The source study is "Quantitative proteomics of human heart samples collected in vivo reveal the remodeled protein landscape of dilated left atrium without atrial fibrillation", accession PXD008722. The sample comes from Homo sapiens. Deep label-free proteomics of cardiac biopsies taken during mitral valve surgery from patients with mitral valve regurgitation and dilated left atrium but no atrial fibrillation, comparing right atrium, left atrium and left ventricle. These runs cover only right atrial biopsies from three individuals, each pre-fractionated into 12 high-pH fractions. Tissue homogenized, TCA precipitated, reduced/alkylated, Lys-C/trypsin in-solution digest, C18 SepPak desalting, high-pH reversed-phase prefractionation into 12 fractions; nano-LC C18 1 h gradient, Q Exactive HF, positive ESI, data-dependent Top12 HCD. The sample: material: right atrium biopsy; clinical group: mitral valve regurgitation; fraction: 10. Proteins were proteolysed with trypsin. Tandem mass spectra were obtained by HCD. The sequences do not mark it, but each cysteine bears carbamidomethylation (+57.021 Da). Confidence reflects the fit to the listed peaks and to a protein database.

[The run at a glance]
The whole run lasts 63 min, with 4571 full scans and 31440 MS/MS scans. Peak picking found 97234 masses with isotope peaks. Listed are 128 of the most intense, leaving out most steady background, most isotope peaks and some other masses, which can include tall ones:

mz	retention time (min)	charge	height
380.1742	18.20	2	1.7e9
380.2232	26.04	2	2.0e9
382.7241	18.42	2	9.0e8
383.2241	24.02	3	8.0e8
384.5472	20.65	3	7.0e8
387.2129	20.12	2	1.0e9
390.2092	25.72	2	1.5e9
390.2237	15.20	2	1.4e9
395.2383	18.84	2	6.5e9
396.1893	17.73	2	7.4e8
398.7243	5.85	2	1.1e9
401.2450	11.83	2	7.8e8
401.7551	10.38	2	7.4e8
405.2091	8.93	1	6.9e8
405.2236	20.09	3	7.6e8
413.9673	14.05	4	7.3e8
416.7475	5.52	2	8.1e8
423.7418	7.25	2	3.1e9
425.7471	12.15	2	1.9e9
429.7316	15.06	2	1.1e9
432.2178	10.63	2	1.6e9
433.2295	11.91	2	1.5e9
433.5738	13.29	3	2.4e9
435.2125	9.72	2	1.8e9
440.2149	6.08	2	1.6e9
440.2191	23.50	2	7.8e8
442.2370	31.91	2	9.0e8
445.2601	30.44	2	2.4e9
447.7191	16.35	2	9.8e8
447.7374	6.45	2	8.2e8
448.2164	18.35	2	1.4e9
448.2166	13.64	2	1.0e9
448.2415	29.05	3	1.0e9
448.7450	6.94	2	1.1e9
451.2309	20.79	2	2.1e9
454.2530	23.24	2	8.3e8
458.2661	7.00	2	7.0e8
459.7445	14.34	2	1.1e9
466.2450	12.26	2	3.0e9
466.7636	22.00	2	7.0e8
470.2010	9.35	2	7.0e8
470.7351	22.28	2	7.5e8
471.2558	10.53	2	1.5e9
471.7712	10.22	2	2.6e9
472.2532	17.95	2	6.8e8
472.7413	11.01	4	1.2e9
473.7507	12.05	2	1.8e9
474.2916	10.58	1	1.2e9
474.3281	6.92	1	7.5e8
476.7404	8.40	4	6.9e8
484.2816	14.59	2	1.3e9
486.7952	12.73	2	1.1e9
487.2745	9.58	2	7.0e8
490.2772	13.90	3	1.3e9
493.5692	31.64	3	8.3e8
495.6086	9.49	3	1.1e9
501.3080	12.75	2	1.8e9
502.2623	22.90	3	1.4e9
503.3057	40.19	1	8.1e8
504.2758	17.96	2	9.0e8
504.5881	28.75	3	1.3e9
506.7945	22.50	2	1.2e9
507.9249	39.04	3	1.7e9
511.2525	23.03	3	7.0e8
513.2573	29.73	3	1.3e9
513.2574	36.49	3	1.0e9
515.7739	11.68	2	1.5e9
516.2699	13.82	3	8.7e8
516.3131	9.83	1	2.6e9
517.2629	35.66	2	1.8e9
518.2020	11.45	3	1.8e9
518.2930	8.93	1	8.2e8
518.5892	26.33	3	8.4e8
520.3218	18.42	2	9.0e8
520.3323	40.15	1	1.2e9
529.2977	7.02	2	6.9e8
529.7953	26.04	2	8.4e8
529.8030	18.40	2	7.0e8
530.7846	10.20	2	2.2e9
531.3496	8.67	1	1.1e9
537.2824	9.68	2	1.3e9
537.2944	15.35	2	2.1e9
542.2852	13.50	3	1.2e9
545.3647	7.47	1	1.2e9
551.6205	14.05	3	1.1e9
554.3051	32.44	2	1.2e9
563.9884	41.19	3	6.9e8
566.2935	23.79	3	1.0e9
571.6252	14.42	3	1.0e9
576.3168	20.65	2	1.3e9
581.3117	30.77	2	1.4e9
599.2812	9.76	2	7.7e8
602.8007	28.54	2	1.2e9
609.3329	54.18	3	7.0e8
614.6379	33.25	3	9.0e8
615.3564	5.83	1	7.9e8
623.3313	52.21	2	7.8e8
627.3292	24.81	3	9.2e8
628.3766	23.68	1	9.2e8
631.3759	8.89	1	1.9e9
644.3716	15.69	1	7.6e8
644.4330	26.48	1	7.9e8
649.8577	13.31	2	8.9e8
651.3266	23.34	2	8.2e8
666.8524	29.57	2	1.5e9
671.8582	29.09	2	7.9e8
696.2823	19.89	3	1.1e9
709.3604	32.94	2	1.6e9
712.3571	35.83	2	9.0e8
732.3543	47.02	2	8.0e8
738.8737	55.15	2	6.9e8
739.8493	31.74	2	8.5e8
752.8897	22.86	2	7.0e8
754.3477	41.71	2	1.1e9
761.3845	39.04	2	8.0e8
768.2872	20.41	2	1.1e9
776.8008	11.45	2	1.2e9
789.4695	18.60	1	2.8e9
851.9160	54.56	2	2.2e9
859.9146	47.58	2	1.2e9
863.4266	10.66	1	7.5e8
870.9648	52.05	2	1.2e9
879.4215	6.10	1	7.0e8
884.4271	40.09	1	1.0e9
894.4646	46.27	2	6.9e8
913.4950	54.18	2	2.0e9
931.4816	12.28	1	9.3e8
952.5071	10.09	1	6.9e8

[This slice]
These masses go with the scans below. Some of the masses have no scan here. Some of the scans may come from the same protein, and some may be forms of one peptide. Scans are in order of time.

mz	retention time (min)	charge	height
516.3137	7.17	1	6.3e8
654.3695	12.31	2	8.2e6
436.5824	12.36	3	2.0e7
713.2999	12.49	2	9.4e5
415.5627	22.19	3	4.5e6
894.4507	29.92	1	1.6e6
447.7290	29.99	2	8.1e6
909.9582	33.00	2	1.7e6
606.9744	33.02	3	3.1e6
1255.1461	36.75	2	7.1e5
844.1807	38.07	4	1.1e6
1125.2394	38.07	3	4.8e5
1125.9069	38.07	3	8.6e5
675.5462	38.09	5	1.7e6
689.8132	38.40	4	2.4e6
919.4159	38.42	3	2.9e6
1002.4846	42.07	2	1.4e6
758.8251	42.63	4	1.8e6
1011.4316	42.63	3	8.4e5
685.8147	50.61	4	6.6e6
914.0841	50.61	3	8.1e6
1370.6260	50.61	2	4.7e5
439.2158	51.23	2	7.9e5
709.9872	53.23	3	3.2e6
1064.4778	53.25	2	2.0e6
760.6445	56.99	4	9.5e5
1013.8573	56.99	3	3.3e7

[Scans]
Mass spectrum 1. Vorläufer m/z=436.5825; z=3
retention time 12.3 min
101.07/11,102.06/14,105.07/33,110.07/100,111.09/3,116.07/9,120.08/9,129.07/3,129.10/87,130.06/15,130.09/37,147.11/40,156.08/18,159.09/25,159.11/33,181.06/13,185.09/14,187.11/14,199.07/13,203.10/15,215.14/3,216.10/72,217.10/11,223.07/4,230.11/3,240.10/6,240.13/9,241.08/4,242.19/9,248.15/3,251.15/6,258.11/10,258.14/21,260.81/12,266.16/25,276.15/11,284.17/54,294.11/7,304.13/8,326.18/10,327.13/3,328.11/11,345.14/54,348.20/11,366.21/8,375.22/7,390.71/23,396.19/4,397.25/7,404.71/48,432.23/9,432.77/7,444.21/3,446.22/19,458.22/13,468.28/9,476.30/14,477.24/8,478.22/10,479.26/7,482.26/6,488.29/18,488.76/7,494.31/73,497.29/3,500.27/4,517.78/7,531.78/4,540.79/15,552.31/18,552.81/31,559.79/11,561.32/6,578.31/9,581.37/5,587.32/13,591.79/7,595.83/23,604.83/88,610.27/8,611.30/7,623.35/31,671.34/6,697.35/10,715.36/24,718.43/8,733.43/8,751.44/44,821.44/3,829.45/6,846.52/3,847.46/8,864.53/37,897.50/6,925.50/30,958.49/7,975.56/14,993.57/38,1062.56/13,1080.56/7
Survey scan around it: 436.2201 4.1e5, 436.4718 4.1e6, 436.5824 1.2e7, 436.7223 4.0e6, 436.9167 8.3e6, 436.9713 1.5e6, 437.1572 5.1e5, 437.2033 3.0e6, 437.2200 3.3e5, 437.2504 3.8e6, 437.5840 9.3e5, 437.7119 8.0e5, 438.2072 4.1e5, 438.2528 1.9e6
Best candidate: VSQELKEPLHK - 0.99
From: Bcl-2-like protein 13 (BCL2L13, Q9BXK5)
Annotation:
  101.07 imm. Q
  102.06 imm. E
  110.07 imm. H
  129.10 y1-H2O
  130.09 y1-NH3
  147.11 y1
  159.11 a2
  187.11 b2
  216.10 int SQ
  230.11 int QE-CO
  240.10 int QE-H2O
  240.13 int KE-H2O
  242.19 int LK
  251.15 int LH
  258.11 int QE
  258.14 int KE
  266.16 y2-H2O
  284.17 y2
  327.13 int SQE-H2O
  345.14 int SQE
  348.20 int PLH
  397.25 y3
  432.77 y7 2+
  444.21 b4
  458.22 int SQEL
  468.28 int LKEP
  476.30 y4-H2O
  477.24 int EPLH
  488.29 y8-H2O 2+
  494.31 y4
  497.29 y8 2+
  500.27 int ELKE
  552.31 y9-H2O 2+
  552.81 y9-NH3 2+
  561.32 y9 2+
  595.83 y10-H2O 2+
  604.83 y10 2+
  623.35 y5
  733.43 y6-H2O
  751.44 y6
  846.52 y7-H2O
  864.53 y7
  975.56 y8-H2O
  993.57 y8

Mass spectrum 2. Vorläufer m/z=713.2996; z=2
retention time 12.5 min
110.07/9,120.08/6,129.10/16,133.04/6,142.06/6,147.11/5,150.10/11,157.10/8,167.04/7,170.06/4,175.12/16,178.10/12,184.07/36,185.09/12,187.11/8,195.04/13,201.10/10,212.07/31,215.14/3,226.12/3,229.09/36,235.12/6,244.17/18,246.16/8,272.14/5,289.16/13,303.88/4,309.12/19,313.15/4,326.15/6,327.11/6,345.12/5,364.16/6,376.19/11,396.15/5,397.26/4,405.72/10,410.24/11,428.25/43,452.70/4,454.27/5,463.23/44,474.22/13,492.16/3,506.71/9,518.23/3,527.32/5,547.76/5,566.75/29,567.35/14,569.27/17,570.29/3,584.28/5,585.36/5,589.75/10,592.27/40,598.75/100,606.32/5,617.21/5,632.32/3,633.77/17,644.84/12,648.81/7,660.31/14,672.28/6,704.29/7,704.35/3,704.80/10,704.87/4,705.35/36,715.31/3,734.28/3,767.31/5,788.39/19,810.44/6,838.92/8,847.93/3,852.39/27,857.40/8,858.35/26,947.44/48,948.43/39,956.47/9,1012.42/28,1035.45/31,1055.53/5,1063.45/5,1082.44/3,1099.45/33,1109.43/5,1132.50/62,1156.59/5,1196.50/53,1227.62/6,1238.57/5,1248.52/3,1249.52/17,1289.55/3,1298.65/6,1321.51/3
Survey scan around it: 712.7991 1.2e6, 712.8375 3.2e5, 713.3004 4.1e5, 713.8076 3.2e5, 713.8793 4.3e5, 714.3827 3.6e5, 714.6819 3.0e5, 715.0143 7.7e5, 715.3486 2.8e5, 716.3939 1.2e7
Best candidate: NNPSCM[+15.9949]LESSNR as its M+1 isotope - 0.99
From: Dystrobrevin alpha (DTNA, Q9Y4J8)
Annotation:
  133.04 imm. C(cam)
  175.12 y1
  201.10 a2
  212.07 b2-NH3
  229.09 b2
  272.14 y2-NH3
  289.16 y2
  309.12 b3-NH3
  326.15 b3
  327.11 int PSC-H2O
  345.12 int PSC
  376.19 y3
  396.15 b4-NH3
  463.23 y4
  492.16 int PSCM[+15.9949]
  506.71 y8 2+
  566.75 y10-CH4SO 2+
  589.75 y10-H2O 2+
  592.27 y5
  598.75 y10 2+
  704.29 precursor-NH3 2+
  705.35 y6
  734.28 int PSCM[+15.9949]LE
  788.39 y7-CH4SO
  852.39 y7
  1012.42 y8
  1035.45 y9-CH4SO
  1099.45 y9
  1132.50 y10-CH4SO
  1196.50 y10

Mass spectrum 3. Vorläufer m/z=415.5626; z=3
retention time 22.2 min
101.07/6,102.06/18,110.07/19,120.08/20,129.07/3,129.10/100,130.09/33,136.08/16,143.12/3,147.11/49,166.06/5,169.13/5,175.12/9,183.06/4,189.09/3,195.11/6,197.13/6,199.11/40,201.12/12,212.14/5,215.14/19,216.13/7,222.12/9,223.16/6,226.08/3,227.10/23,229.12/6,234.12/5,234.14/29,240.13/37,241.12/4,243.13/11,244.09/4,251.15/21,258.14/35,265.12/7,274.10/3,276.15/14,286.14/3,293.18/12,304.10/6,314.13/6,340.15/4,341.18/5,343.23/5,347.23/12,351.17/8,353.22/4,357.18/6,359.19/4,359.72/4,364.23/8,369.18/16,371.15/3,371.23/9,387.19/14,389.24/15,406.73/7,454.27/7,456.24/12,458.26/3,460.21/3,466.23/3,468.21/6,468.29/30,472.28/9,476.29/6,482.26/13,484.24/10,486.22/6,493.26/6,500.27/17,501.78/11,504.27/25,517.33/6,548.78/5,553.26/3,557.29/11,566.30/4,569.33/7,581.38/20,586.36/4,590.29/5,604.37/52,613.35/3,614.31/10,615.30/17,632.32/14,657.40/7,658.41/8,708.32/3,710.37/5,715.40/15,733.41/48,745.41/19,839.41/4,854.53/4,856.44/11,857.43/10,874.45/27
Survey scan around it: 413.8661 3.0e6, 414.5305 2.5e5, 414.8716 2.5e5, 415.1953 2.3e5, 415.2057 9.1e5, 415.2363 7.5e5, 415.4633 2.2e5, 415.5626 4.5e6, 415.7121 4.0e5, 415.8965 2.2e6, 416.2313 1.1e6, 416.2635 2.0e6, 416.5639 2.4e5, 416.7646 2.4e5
Best candidate: LEKEIQDLEK - 0.99
From: Palmdelphin (PALMD, Q9NP74)
Annotation:
  101.07 imm. Q
  102.06 imm. E
  129.10 y1-H2O
  130.09 y1-NH3
  147.11 y1
  215.14 a2
  243.13 b2
  258.14 y2-H2O
  276.15 y2
  343.23 a3
  353.22 b3-H2O
  357.18 int IQD
  369.18 int EKE-H2O
  371.23 b3
  387.19 int EKE
  389.24 y3
  472.28 a4
  482.26 b4-H2O
  486.22 int EIQD
  493.26 y8-NH3 2+
  500.27 b4
  501.78 y8 2+
  504.27 y4
  557.29 y9-H2O 2+
  566.30 y9 2+
  613.35 b5
  614.31 y5-H2O
  615.30 y5-NH3
  632.32 y5
  745.41 y6
  839.41 b7-NH3
  856.44 b7
  857.43 y7-NH3
  874.45 y7

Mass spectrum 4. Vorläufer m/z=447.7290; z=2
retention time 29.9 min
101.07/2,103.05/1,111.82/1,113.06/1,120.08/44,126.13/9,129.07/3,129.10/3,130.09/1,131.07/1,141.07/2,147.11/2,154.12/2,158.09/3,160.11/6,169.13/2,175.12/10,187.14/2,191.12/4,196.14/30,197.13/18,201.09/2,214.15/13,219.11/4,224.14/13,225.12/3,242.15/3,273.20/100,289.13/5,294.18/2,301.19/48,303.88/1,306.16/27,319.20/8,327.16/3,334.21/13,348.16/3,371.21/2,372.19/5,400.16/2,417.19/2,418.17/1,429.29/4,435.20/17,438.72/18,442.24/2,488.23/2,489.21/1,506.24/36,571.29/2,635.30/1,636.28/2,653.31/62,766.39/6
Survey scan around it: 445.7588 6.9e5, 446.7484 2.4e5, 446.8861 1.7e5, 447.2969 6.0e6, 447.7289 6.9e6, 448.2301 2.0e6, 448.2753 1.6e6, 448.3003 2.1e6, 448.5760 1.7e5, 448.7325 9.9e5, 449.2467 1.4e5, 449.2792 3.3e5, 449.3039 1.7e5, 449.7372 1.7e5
Best candidate: QLFAEMR - 0.99
From: Dystrobrevin alpha (DTNA, Q9Y4J8)
Annotation:
  101.07 a1
  120.08 imm. F
  158.09 y1-NH3
  175.12 y1
  191.12 int FA-CO
  201.09 int AE
  214.15 a2
  219.11 int FA
  224.14 b2-H2O
  225.12 b2-NH3
  242.15 b2
  289.13 y2-NH3
  306.16 y2
  327.16 y5 2+
  348.16 int FAE
  371.21 b3-H2O
  372.19 b3-NH3
  417.19 y3-H2O
  418.17 y3-NH3
  435.20 y3
  438.72 precursor-H2O 2+
  442.24 b4-H2O
  488.23 y4-H2O
  489.21 y4-NH3
  506.24 y4
  571.29 b5-H2O
  635.30 y5-H2O
  636.28 y5-NH3
  653.31 y5
  766.39 y6

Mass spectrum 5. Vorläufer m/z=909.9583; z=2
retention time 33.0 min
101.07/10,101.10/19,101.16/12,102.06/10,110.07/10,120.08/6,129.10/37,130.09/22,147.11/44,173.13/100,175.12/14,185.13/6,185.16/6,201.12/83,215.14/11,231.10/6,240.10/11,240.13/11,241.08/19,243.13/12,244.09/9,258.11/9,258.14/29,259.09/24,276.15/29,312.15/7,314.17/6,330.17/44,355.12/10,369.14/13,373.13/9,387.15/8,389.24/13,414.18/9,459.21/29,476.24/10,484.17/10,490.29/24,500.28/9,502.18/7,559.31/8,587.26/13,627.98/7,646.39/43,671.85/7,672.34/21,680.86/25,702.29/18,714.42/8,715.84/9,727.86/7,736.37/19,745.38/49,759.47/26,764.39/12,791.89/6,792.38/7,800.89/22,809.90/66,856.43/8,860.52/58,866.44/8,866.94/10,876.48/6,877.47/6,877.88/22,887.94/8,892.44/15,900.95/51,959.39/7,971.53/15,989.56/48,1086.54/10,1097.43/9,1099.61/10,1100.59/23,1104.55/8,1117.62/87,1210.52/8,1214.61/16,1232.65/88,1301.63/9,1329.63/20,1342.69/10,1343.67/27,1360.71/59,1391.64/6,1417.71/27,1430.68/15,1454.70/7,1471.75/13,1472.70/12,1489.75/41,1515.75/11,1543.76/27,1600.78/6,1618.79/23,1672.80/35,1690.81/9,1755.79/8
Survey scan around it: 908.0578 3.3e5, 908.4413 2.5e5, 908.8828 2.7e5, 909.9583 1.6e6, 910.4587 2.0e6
Best candidate: SLEEQDQETLRTLEK - 0.99
From: Nestin (NES, P48681)
Annotation:
  101.07 imm. Q
  102.06 imm. E
  129.10 y1-H2O
  130.09 y1-NH3
  147.11 y1
  173.13 a2
  201.12 b2
  215.14 int TL
  231.10 int ET
  240.10 int EQ-H2O
  241.08 int EE-H2O
  243.13 int LE
  244.09 int QD
  258.11 int EQ
  258.14 y2-H2O
  259.09 int EE
  276.15 y2
  312.15 b3-H2O
  330.17 b3
  355.12 int EQD-H2O
  369.14 int EEQ-H2O
  373.13 int EQD
  387.15 int EEQ
  389.24 y3
  459.21 b4
  490.29 y4
  500.28 int ETLR
  502.18 int EEQD
  559.31 y9 2+
  587.26 b5
  646.39 y5
  671.85 y11-H2O 2+
  672.34 y11-NH3 2+
  680.86 y11 2+
  702.29 b6
  715.84 b12 2+
  736.37 y12-H2O 2+
  745.38 y12 2+
  759.47 y6
  800.89 y13-H2O 2+
  809.90 y13 2+
  860.52 y7
  866.44 y14 2+
  866.94 y14 2+ M+1
  900.95 precursor-H2O 2+
  959.39 b8
  989.56 y8
  1099.61 y9-H2O
  1100.59 y9-NH3
  1117.62 y9
  1232.65 y10
  1301.63 a11
  1329.63 b11
  1342.69 y11-H2O
  1343.67 y11-NH3
  1360.71 y11
  1430.68 b12
  1489.75 y12
  1543.76 b13
  1600.78 y13-H2O
  1618.79 y13
  1672.80 b14

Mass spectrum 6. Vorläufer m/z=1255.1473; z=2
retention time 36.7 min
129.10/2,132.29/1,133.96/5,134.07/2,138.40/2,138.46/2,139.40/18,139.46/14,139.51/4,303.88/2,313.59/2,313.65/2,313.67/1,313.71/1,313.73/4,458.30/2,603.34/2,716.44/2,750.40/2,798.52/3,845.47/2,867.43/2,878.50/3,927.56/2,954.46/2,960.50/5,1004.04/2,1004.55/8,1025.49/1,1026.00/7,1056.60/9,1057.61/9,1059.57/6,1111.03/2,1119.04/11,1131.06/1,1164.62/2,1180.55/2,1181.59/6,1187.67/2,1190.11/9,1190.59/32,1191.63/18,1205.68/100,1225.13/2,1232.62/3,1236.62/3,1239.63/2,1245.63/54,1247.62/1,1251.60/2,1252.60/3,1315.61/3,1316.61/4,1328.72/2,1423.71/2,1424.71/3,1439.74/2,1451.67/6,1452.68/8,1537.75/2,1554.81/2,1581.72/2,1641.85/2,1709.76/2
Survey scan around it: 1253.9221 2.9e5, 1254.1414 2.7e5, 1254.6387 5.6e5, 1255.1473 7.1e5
Best candidate: ENQEPLRSPEVGDEEALRPLTK as its M+2 isotope - 0.90
From: Nestin (NES, P48681)
Annotation:
  129.10 y1-H2O
  458.30 y4
  798.52 y7
  867.43 b7
  927.56 y8
  954.46 b8
  1004.04 y18 2+
  1004.55 y18 2+ M+1
  1025.49 b18 2+
  1026.00 b18 2+ M+1
  1056.60 y9
  1057.61 y9 M+1
  1059.57 y19-H2O 2+
  1180.55 b10
  1245.63 precursor-NH3 2+
  1439.74 y13-NH3
  1451.67 b13
  1452.68 b13 M+1
  1709.76 b15

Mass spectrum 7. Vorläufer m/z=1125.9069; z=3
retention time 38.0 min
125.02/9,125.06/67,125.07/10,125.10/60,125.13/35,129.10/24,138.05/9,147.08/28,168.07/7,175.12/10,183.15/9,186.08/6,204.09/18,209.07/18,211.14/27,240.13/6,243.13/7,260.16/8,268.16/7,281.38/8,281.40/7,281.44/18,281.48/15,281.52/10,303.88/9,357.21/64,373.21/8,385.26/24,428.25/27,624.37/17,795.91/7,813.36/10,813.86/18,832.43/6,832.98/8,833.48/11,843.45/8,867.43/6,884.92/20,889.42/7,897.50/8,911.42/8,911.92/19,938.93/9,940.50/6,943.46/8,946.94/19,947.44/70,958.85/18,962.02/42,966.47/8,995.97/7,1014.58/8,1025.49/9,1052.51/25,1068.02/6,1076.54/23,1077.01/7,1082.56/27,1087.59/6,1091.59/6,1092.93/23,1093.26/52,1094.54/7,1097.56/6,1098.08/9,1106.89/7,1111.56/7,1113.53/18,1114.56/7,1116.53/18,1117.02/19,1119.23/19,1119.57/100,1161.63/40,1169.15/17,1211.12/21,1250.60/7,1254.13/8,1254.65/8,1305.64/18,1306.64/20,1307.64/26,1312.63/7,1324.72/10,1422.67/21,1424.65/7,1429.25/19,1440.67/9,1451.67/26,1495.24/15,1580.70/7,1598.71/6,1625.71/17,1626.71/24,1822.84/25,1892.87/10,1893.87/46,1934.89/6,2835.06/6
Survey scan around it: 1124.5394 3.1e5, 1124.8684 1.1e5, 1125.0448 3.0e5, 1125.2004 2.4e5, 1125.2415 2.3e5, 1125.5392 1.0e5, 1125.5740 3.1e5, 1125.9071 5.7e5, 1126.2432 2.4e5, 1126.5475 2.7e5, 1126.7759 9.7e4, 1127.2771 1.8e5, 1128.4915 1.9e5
Best candidate: ENQEPLRSPEVGDEEALRPLTKENQEPLR as its M+2 isotope - 0.90
From: Nestin (NES, P48681)
Annotation:
  175.12 y1
  385.26 y3
  832.98 y14 2+
  833.48 y14 2+ M+1
  867.43 b7
  897.50 y15 2+
  938.93 b17-NH3 2+
  947.44 b17 2+
  962.02 y16 2+
  1025.49 b18 2+
  1097.56 y19 2+
  1119.23 precursor-H2O 3+
  1119.57 precursor-NH3 3+
  1254.13 y22 2+
  1324.72 y11
  1451.67 b13
  1495.24 b26 2+
  1580.70 b14
  1893.87 b17

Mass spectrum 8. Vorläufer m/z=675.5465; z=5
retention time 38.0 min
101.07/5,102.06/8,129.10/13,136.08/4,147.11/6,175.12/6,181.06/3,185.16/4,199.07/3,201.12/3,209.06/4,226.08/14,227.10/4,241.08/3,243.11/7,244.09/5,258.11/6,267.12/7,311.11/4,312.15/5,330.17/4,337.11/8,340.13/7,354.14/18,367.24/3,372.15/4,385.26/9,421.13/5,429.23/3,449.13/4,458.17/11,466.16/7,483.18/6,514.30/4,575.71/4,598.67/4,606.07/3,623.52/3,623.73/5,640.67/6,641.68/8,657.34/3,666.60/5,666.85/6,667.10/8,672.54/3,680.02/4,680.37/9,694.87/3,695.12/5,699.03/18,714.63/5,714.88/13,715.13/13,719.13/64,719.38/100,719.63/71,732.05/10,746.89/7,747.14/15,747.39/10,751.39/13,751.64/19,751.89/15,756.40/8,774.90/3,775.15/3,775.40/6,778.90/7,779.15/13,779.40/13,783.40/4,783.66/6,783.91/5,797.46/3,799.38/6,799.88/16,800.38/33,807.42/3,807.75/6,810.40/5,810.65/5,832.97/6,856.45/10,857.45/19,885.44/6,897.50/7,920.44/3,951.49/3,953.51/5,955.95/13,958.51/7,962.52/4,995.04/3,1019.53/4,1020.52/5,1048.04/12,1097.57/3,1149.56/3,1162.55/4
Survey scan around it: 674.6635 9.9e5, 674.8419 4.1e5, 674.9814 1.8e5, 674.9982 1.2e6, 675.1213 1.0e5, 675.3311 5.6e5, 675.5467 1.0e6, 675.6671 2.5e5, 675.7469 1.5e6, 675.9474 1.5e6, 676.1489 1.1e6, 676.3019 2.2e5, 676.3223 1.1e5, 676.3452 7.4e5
Best candidate: ENQEPLRSPEVGDEEALRPLTKENQEPLR - 0.99
From: Nestin (NES, P48681)
Annotation:
  101.07 imm. Q
  102.06 a1
  175.12 y1
  226.08 b2-H2O
  244.09 b2
  354.14 b3-H2O
  367.24 y3-H2O
  372.15 b3
  385.26 y3
  483.18 b4-H2O
  514.30 y4
  598.67 y15 3+
  641.68 y16 3+
  680.02 y17 3+
  699.03 y18 3+
  732.05 y19 3+
  756.40 y6
  797.46 y13 2+
  807.42 y21 3+
  807.75 y21 3+ M+1
  832.97 y14 2+
  885.44 y7
  897.50 y15 2+
  953.51 y16-NH3 2+
  958.51 y25 3+
  1019.53 y17 2+
  1048.04 y18 2+
  1097.57 y19 2+
  1162.55 b10-H2O

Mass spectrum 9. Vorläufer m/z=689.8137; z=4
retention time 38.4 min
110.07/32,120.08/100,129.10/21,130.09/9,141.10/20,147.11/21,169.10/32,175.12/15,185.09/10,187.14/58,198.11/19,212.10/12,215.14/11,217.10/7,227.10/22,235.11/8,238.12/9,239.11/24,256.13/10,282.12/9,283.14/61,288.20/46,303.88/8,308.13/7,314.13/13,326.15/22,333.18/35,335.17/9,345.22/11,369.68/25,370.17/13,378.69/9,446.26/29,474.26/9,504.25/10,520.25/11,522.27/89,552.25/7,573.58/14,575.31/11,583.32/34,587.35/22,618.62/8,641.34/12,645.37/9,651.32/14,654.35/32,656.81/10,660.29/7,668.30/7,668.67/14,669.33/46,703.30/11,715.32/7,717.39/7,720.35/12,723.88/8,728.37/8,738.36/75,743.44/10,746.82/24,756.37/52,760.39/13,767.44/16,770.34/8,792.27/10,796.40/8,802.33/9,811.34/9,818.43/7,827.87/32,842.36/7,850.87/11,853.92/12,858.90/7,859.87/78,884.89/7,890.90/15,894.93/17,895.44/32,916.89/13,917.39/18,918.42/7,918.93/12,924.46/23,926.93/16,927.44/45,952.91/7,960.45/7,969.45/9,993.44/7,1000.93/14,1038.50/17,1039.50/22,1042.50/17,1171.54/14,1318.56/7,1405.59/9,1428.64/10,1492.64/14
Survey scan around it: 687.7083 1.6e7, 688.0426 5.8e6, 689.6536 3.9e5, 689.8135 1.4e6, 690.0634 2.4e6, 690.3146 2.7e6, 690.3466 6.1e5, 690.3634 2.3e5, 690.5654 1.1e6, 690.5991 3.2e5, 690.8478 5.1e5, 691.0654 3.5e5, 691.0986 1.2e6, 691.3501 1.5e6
Best candidate: HTSPVFSPANPESSM[+15.9949]EDCLAHLGEK - 0.99
From: Bcl-2-like protein 13 (BCL2L13, Q9BXK5)
Annotation:
  110.07 imm. H
  120.08 imm. F
  129.10 y1-H2O
  130.09 y1-NH3
  141.10 int PA-CO
  147.11 y1
  169.10 int PA
  185.09 int SP
  212.10 b4 2+
  217.10 int FS-H2O
  227.10 int PE
  235.11 int FS
  238.12 int SPA-H2O
  239.11 b2
  256.13 int SPA
  283.14 int PAN
  308.13 b3-H2O
  314.13 int PES
  326.15 b3
  333.18 y3
  335.17 b6 2+
  369.68 b7-H2O 2+
  370.17 int SPAN
  378.69 b7 2+
  446.26 y4
  504.25 b5-H2O
  522.27 b5
  573.58 y15 3+
  583.32 y5
  641.34 a6
  651.32 b6-H2O
  654.35 y6
  669.33 b6
  703.30 y12 2+
  728.37 a7
  738.36 b7-H2O
  746.82 y13 2+
  756.37 b7
  767.44 y7
  802.33 y14-H2O 2+
  811.34 y14 2+
  827.87 y15-CH4SO 2+
  850.87 y15-H2O 2+
  859.87 y15 2+
  884.89 y16-CH4SO 2+
  916.89 y16 2+
  917.39 y16 2+ M+1
  924.46 b9
  1000.93 y18 2+
  1038.50 b10
  1039.50 b10 M+1
  1042.50 y9
  1171.54 y10
  1318.56 y11
  1405.59 y12
  1428.64 y13-CH4SO
  1492.64 y13

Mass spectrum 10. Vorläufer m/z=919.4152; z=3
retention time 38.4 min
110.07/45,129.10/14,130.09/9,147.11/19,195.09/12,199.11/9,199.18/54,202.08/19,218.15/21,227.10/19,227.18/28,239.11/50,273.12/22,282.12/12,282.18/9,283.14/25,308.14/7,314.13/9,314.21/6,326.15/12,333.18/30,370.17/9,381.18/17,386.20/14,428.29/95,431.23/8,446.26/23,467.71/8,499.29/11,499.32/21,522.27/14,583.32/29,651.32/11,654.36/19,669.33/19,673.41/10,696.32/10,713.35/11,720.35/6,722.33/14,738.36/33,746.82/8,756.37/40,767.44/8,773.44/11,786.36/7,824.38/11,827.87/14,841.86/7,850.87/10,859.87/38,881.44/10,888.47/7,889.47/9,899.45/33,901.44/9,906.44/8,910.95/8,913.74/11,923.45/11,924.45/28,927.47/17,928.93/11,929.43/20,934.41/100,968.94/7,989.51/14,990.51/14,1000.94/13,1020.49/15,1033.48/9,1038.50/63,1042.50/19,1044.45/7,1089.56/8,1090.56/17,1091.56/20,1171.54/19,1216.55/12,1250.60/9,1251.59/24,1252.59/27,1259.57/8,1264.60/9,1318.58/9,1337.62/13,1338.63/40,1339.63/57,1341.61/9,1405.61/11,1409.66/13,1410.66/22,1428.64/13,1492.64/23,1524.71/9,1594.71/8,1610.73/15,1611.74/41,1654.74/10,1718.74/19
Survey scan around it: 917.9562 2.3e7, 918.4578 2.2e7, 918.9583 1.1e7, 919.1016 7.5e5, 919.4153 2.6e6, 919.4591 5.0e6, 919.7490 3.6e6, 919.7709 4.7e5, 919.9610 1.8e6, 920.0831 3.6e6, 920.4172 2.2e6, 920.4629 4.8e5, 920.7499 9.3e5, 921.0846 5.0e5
The same neutral mass as scan 9, in a different charge state and at about the same time. Shared peaks include scan 9's y9, y10, y11, y12, y13, y13 2+, y15 2+ and y18 2+.
Best candidate: HTSPVFSPANPESSM[+15.9949]EDCLAHLGEK - 0.99
From: Bcl-2-like protein 13 (BCL2L13, Q9BXK5)
Annotation:
  110.07 imm. H
  129.10 y1-H2O
  130.09 y1-NH3
  147.11 y1
  239.11 b2
  283.14 int PAN
  308.14 b3-H2O
  314.13 int PES
  326.15 b3
  333.18 y3
  370.17 int SPAN
  431.23 int SPVF
  446.26 y4
  522.27 b5
  583.32 y5
  651.32 b6-H2O
  654.36 y6
  669.33 b6
  738.36 b7-H2O
  746.82 y13 2+
  756.37 b7
  767.44 y7
  827.87 y15-CH4SO 2+
  850.87 y15-H2O 2+
  859.87 y15 2+
  906.44 b9-H2O
  913.74 precursor-NH3 3+
  924.45 b9
  927.47 y8
  968.94 y18-CH4SO 2+
  1000.94 y18 2+
  1020.49 b10-H2O
  1038.50 b10
  1042.50 y9
  1044.45 y19 2+
  1171.54 y10
  1259.57 y23 2+
  1264.60 b12
  1318.58 y11
  1341.61 y12-CH4SO
  1405.61 y12
  1428.64 y13-CH4SO
  1492.64 y13
  1654.74 y15-CH4SO
  1718.74 y15

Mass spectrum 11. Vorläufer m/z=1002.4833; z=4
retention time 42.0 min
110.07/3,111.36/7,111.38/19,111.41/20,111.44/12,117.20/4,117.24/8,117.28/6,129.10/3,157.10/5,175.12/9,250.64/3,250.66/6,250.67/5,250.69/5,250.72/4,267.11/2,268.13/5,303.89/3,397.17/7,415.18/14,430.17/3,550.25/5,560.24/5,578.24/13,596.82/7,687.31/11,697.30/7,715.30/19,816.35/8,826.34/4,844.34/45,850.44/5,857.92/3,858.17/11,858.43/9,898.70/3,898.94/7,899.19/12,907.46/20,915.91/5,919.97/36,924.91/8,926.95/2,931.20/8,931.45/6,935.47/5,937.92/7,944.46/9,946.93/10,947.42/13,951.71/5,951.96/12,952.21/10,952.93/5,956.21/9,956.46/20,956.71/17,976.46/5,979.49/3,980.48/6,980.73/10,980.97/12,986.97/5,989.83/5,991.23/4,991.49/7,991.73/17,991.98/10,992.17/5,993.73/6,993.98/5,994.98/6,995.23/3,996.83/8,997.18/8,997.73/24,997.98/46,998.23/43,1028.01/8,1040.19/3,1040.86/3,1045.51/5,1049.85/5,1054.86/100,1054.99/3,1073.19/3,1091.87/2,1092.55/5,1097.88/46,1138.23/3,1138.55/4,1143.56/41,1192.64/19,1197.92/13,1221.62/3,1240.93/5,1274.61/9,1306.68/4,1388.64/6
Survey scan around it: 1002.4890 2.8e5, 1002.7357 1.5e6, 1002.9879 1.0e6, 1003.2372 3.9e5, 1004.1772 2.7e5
Best candidate: SPTEYHEPVYANPFYRPTTPQRETVTPGPNFQER as its M+1 isotope - 0.75; SPTEYHEPVYAN[+0.9840]PFYRPTTPQRETVTPGPNFQER - 0.10
A deamidated peptide is hard to tell from a heavier isotope of the unmodified one.
From: Palmdelphin (PALMD, Q9NP74)
Annotation (top candidate):
  110.07 imm. H
  157.10 a2
  175.12 y1
  267.11 int HE
  268.13 b3-H2O
  397.17 b4-H2O
  415.18 b4
  430.17 int EYH
  550.25 a5
  560.24 b5-H2O
  578.24 b5
  687.31 a6
  697.30 b6-H2O
  715.30 b6
  816.35 a7
  826.34 b7-H2O
  844.34 b7
  919.97 y16-H2O 2+
  944.46 y8
  956.21 y32 4+
  956.46 y32 4+ M+1
  956.71 y32 4+ M+2
  979.49 y17 2+
  980.48 y33 4+
  980.73 y33 4+ M+1
  980.97 y33 4+ M+2
  997.73 precursor-H2O 4+
  997.98 precursor-NH3 4+
  998.23 precursor-NH3 4+ M+1
  1028.01 y18 2+
  1045.51 y9
  1054.86 y27 3+
  1097.88 y28 3+
  1143.56 y29 3+
  1197.92 y30 3+
  1240.93 y31 3+
  1274.61 y32 3+

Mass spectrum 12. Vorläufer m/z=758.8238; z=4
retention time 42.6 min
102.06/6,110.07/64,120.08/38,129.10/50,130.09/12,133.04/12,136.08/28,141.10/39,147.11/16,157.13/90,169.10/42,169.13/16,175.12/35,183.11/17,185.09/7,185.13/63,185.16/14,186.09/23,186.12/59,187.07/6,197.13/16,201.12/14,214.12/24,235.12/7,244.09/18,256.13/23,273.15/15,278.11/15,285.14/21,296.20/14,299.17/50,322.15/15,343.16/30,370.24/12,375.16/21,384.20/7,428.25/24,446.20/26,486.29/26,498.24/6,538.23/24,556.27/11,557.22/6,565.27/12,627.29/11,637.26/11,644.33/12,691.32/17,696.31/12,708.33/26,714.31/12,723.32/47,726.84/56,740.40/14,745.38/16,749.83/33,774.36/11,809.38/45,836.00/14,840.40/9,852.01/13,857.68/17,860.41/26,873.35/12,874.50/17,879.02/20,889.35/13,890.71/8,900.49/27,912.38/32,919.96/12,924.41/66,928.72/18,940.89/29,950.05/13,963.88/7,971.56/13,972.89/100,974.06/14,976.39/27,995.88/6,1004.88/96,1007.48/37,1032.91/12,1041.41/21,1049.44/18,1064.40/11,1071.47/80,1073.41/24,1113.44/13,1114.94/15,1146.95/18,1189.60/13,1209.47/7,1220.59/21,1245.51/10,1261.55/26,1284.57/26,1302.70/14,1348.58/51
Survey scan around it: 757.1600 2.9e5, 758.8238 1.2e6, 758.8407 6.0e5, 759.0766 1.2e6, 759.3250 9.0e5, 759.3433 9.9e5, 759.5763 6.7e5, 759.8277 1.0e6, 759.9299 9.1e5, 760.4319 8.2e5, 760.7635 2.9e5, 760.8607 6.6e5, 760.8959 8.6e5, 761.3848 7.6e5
Best candidate: LANVENVFHPVECSYCHSESM[+15.9949]M[+15.9949]GFR - 0.90
From: Dystrobrevin alpha (DTNA, Q9Y4J8)
Annotation:
  102.06 imm. E
  110.07 imm. H
  120.08 imm. F
  133.04 imm. C(cam)
  136.08 imm. Y
  157.13 a2
  175.12 y1
  185.13 b2
  299.17 b3
  343.16 int NVE
  384.20 int VFH
  498.24 int NVFH
  557.22 y9 2+
  696.31 y6-CH4SO
  836.00 y20 3+
  879.02 y21 3+
  889.35 y7
  912.38 y8-CH4SO
  950.05 y23 3+
  972.89 y16-CH4SO 2+
  976.39 y8
  995.88 y16-H2O 2+
  1004.88 y16 2+
  1007.48 b9-NH3
  1041.41 y17-CH4SO 2+
  1049.44 y9-CH4SO
  1064.40 y17-H2O 2+
  1073.41 y17 2+
  1113.44 y9
  1114.94 y18-CH4SO 2+
  1146.95 y18 2+
  1209.47 y10-CH4SO
  1245.51 b21-NH3 2+

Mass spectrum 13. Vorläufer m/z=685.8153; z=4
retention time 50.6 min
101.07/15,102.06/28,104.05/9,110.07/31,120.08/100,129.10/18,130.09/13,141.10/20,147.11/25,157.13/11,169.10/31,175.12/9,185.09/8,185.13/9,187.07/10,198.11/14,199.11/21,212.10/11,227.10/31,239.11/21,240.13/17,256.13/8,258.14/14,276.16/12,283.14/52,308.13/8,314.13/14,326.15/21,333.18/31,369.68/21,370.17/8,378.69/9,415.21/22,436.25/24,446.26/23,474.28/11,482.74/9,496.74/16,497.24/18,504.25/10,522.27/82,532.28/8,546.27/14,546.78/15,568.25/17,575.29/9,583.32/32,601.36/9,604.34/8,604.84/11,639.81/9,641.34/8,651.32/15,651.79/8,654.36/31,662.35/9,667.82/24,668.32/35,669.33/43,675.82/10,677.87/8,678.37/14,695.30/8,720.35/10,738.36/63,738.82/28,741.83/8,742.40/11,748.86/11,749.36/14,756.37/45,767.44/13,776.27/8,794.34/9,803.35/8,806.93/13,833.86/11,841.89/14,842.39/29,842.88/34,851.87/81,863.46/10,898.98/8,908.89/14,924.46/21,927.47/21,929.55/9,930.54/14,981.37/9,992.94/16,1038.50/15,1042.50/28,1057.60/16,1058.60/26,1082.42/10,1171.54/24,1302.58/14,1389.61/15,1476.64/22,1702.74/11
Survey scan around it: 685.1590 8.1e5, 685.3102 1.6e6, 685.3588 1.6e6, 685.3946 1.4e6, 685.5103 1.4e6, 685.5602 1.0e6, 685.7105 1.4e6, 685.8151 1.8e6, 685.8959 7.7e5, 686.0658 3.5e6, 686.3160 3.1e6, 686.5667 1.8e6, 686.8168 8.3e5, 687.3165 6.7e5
Relative to scan 10, the neutral mass is about 15.99 Da lighter. Recurring here: that scan's y3, y4, y5, y6, y7, y8, y9 and y10. Moved by the same mass, divided by the ion's charge: scan 10's y11 to 1302.58, y12 to 1389.61, y13 to 1476.64, y13 2+ to 738.82, y15 to 1702.74.
Best candidate: HTSPVFSPANPESSMEDCLAHLGEK - 0.99
From: Bcl-2-like protein 13 (BCL2L13, Q9BXK5)
Annotation:
  102.06 imm. E
  104.05 imm. M
  110.07 imm. H
  120.08 imm. F
  129.10 y1-H2O
  130.09 y1-NH3
  141.10 int PA-CO
  147.11 y1
  157.13 int LA-CO
  169.10 int PA
  185.09 int SP
  185.13 int LA
  187.07 int GE
  199.11 int PE-CO
  212.10 b4 2+
  227.10 int PE
  239.11 b2
  256.13 int SPA
  258.14 y2-H2O
  276.16 y2
  283.14 int PAN
  308.13 b3-H2O
  314.13 int PES
  326.15 b3
  333.18 y3
  369.68 b7-H2O 2+
  378.69 b7 2+
  446.26 y4
  504.25 b5-H2O
  522.27 b5
  568.25 y15 3+
  583.32 y5
  641.34 a6
  651.32 b6-H2O
  651.79 y11 2+
  654.36 y6
  669.33 b6
  695.30 y12 2+
  738.36 b7-H2O
  738.82 y13 2+
  756.37 b7
  767.44 y7
  794.34 y14-H2O 2+
  803.35 y14 2+
  851.87 y15 2+
  908.89 y16 2+
  924.46 b9
  927.47 y8
  992.94 y18 2+
  1038.50 b10
  1042.50 y9
  1171.54 y10
  1302.58 y11
  1389.61 y12
  1476.64 y13
  1702.74 y15

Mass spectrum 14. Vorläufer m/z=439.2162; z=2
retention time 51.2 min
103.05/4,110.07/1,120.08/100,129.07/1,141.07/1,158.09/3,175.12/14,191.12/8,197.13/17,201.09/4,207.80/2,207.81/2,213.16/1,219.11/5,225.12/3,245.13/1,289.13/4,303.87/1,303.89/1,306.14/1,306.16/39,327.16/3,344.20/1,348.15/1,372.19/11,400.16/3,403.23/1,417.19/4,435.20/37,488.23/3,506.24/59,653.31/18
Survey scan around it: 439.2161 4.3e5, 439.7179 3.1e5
Relative to scan 4, the neutral mass is about 17.03 Da lighter. Recurring here: that scan's y1, y2, y3, y4, y5 and y5 2+. Shifted by that mass: that scan's b2 to 225.12.
Best candidate: [-17.0265]-QLFAEMR - 0.99
From: Dystrobrevin alpha (DTNA, Q9Y4J8)
Annotation:
  120.08 imm. F
  158.09 y1-NH3
  175.12 y1
  191.12 int FA-CO
  197.13 a2
  201.09 int AE
  219.11 int FA
  225.12 b2
  289.13 y2-NH3
  306.16 y2
  327.16 y5 2+
  344.20 a3
  348.15 int FAE
  372.19 b3
  417.19 y3-H2O
  435.20 y3
  488.23 y4-H2O
  506.24 y4
  653.31 y5

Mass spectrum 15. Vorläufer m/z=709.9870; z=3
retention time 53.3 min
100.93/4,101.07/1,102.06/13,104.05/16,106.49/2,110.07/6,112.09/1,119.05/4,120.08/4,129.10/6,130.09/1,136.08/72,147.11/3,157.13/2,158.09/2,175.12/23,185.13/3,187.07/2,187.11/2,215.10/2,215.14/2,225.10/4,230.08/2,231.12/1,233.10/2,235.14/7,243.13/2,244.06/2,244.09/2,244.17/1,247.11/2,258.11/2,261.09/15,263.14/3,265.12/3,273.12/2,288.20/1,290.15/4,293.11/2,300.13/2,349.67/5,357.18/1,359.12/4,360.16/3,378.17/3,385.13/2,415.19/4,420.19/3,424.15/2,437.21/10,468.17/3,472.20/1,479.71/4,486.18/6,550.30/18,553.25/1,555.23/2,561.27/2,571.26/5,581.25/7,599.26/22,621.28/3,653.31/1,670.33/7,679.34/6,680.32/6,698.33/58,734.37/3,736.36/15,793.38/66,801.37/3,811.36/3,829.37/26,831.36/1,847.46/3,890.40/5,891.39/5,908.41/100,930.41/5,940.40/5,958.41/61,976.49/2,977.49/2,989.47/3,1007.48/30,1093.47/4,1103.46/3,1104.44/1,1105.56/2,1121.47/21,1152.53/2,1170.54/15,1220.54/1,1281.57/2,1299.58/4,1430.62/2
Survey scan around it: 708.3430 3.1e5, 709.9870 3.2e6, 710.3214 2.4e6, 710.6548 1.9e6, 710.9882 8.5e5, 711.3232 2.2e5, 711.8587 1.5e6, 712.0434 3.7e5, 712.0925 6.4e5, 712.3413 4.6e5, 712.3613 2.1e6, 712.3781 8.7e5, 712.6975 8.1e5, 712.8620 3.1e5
Best candidate: HSCTLVMEYVDGGELFDR - 0.99
From: Myosin light chain kinase 3 (MYLK3, Q32MK0)
Annotation:
  102.06 imm. E
  104.05 imm. M
  110.07 imm. H
  112.09 imm. R-NH3
  120.08 imm. F
  136.08 imm. Y
  158.09 y1-NH3
  175.12 y1
  187.07 int GE
  187.11 int VD-CO
  215.10 int VD
  215.14 int TL
  225.10 b2
  230.08 int DGG
  231.12 int VM
  233.10 int ME-CO
  235.14 int YV-CO
  243.13 int EL
  244.09 int GGE
  261.09 int ME
  263.14 int YV
  265.12 int EY-CO
  273.12 y2-NH3
  290.15 y2
  293.11 int EY
  300.13 b5 2+
  349.67 b6 2+
  357.18 int GGEL
  359.12 int DGGE
  360.16 int VME
  378.17 int YVD
  385.13 b3
  415.19 b7 2+
  420.19 y3-NH3
  424.15 int MEY
  437.21 y3
  468.17 b4-H2O
  479.71 b8 2+
  486.18 b4
  550.30 y4
  571.26 a5
  581.25 b5-H2O
  599.26 b5
  670.33 a6
  679.34 y5
  680.32 b6-H2O
  698.33 b6
  736.36 y6
  793.38 y7
  801.37 a7
  811.36 b7-H2O
  829.37 b7
  890.40 y8-H2O
  891.39 y8-NH3
  908.41 y8
  930.41 a8
  940.40 b8-H2O
  958.41 b8
  989.47 y9-H2O
  1007.48 y9
  1093.47 a9
  1103.46 b9-H2O
  1121.47 b9
  1152.53 y10-H2O
  1170.54 y10
  1220.54 b10
  1281.57 y11-H2O
  1299.58 y11
  1430.62 y12

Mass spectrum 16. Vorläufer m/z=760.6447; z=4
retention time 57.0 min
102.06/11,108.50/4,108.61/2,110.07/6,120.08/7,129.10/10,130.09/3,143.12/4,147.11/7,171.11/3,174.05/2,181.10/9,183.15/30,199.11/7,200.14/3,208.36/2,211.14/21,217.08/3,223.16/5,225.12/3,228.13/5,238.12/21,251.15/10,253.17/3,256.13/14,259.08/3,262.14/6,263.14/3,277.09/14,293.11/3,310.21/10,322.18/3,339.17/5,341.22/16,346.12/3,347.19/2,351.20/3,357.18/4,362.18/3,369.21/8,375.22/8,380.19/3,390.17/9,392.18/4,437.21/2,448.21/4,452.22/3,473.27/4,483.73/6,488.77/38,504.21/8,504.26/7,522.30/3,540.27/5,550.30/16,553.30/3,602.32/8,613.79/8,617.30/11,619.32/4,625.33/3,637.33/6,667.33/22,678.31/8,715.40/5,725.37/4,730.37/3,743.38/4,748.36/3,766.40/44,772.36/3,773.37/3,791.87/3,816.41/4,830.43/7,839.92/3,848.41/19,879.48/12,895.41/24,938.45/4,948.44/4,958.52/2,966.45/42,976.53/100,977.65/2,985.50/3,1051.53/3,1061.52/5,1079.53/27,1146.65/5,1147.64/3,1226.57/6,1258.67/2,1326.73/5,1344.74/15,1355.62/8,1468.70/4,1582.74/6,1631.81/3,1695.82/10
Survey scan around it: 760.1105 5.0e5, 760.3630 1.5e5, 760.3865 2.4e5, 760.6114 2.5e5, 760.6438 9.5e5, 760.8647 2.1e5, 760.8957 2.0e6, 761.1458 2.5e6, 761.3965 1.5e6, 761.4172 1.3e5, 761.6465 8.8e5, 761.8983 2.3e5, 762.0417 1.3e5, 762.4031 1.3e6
Best candidate: HLEGLSEEAIM[+15.9949]ELNLPTGIPIVYELDK - 0.99
From: Phosphoglycerate mutase 1 (PGAM1, P18669)
Annotation:
  102.06 imm. E
  110.07 imm. H
  129.10 y1-H2O
  130.09 y1-NH3
  143.12 int GL-CO
  147.11 y1
  171.11 int GL
  181.10 int PT-H2O
  183.15 int LP-CO
  199.11 int PT
  200.14 int LN-CO
  211.14 int LP
  217.08 int SE
  223.16 a2
  228.13 int LN
  238.12 int PTG-H2O
  251.15 b2
  256.13 int PTG
  259.08 int M[+15.9949]E-H2O
  262.14 y2
  263.14 int VY
  277.09 int M[+15.9949]E
  293.11 int YE
  310.21 int PIV
  339.17 int ELN-H2O
  341.22 int LNL
  346.12 int SEE
  357.18 int ELN
  362.18 b3-H2O
  369.21 int LPTG
  375.22 y3
  380.19 b3
  390.17 int IM[+15.9949]E
  392.18 int VYE
  437.21 b4
  448.21 b8 2+
  473.27 int PIVY
  483.73 b9 2+
  488.77 y8 2+
  504.21 int M[+15.9949]ELN
  504.26 y4
  522.30 a5
  540.27 b10 2+
  550.30 b5
  602.32 int PIVYE
  613.79 b11 2+
  619.32 b6-H2O
  637.33 b6
  667.33 y5
  678.31 b12 2+
  715.40 int PIVYEL
  748.36 b7-H2O
  766.40 y6
  791.87 b14 2+
  848.41 b15 2+
  879.48 y7
  895.41 b8
  938.45 b17-H2O 2+
  948.44 b9-H2O
  958.52 y8-H2O
  966.45 b9
  976.53 y8
  1061.52 b10-H2O
  1079.53 b10
  1226.57 b11
  1326.73 y12-H2O
  1344.74 y12
  1355.62 b12
  1468.70 b13
  1582.74 b14
  1631.81 b15-CH4SO
  1695.82 b15

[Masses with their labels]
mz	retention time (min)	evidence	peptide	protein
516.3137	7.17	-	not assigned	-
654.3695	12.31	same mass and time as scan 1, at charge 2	VSQELKEPLHK	BCL2L13
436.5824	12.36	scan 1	VSQELKEPLHK	BCL2L13
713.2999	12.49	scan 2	NNPSCM[+15.9949]LESSNR as its M+1 isotope	DTNA
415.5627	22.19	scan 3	LEKEIQDLEK	PALMD
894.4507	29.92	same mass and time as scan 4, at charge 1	QLFAEMR	DTNA
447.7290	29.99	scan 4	QLFAEMR	DTNA
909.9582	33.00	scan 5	SLEEQDQETLRTLEK	NES
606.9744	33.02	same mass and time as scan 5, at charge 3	SLEEQDQETLRTLEK	NES
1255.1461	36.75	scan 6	ENQEPLRSPEVGDEEALRPLTK as its M+2 isotope	NES
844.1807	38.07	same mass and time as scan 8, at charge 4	ENQEPLRSPEVGDEEALRPLTKENQEPLR	NES
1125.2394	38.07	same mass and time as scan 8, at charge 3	ENQEPLRSPEVGDEEALRPLTKENQEPLR	NES
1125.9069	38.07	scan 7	ENQEPLRSPEVGDEEALRPLTKENQEPLR as its M+2 isotope	NES
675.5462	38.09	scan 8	ENQEPLRSPEVGDEEALRPLTKENQEPLR	NES
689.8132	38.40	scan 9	HTSPVFSPANPESSM[+15.9949]EDCLAHLGEK	BCL2L13
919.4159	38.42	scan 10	HTSPVFSPANPESSM[+15.9949]EDCLAHLGEK	BCL2L13
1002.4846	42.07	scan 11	SPTEYHEPVYANPFYRPTTPQRETVTPGPNFQER as its M+1 isotope (uncertain)	PALMD
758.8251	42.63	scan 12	LANVENVFHPVECSYCHSESM[+15.9949]M[+15.9949]GFR	DTNA
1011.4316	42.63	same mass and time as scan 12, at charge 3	LANVENVFHPVECSYCHSESM[+15.9949]M[+15.9949]GFR	DTNA
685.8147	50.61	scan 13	HTSPVFSPANPESSMEDCLAHLGEK	BCL2L13
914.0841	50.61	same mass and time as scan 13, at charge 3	HTSPVFSPANPESSMEDCLAHLGEK	BCL2L13
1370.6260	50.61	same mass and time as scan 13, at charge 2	HTSPVFSPANPESSMEDCLAHLGEK	BCL2L13
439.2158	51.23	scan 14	[-17.0265]-QLFAEMR	DTNA
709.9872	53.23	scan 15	HSCTLVMEYVDGGELFDR	MYLK3
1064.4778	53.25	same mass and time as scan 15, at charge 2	HSCTLVMEYVDGGELFDR	MYLK3
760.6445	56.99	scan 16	HLEGLSEEAIM[+15.9949]ELNLPTGIPIVYELDK	PGAM1
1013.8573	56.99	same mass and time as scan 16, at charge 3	HLEGLSEEAIM[+15.9949]ELNLPTGIPIVYELDK	PGAM1

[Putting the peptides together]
- Scans 1, 9, 10 and 13: 2 peptides of Bcl-2-like protein 13 (BCL2L13, Q9BXK5). These scans cover residues 86-121 of its 485 residues.
- Scans 2, 4, 12 and 14: 3 peptides of Dystrobrevin alpha (DTNA, Q9Y4J8). These scans cover residues 17-23, 231-255 and 418-429 of its 743 residues.
- Scans 3 and 11: 2 peptides of Palmdelphin (PALMD, Q9NP74). These scans cover residues 85-94 and 253-286 of its 551 residues.
- Scans 5, 6, 7 and 8: 3 peptides of Nestin (NES, P48681). These scans cover residues 673-701 and 746-760 of its 1621 residues.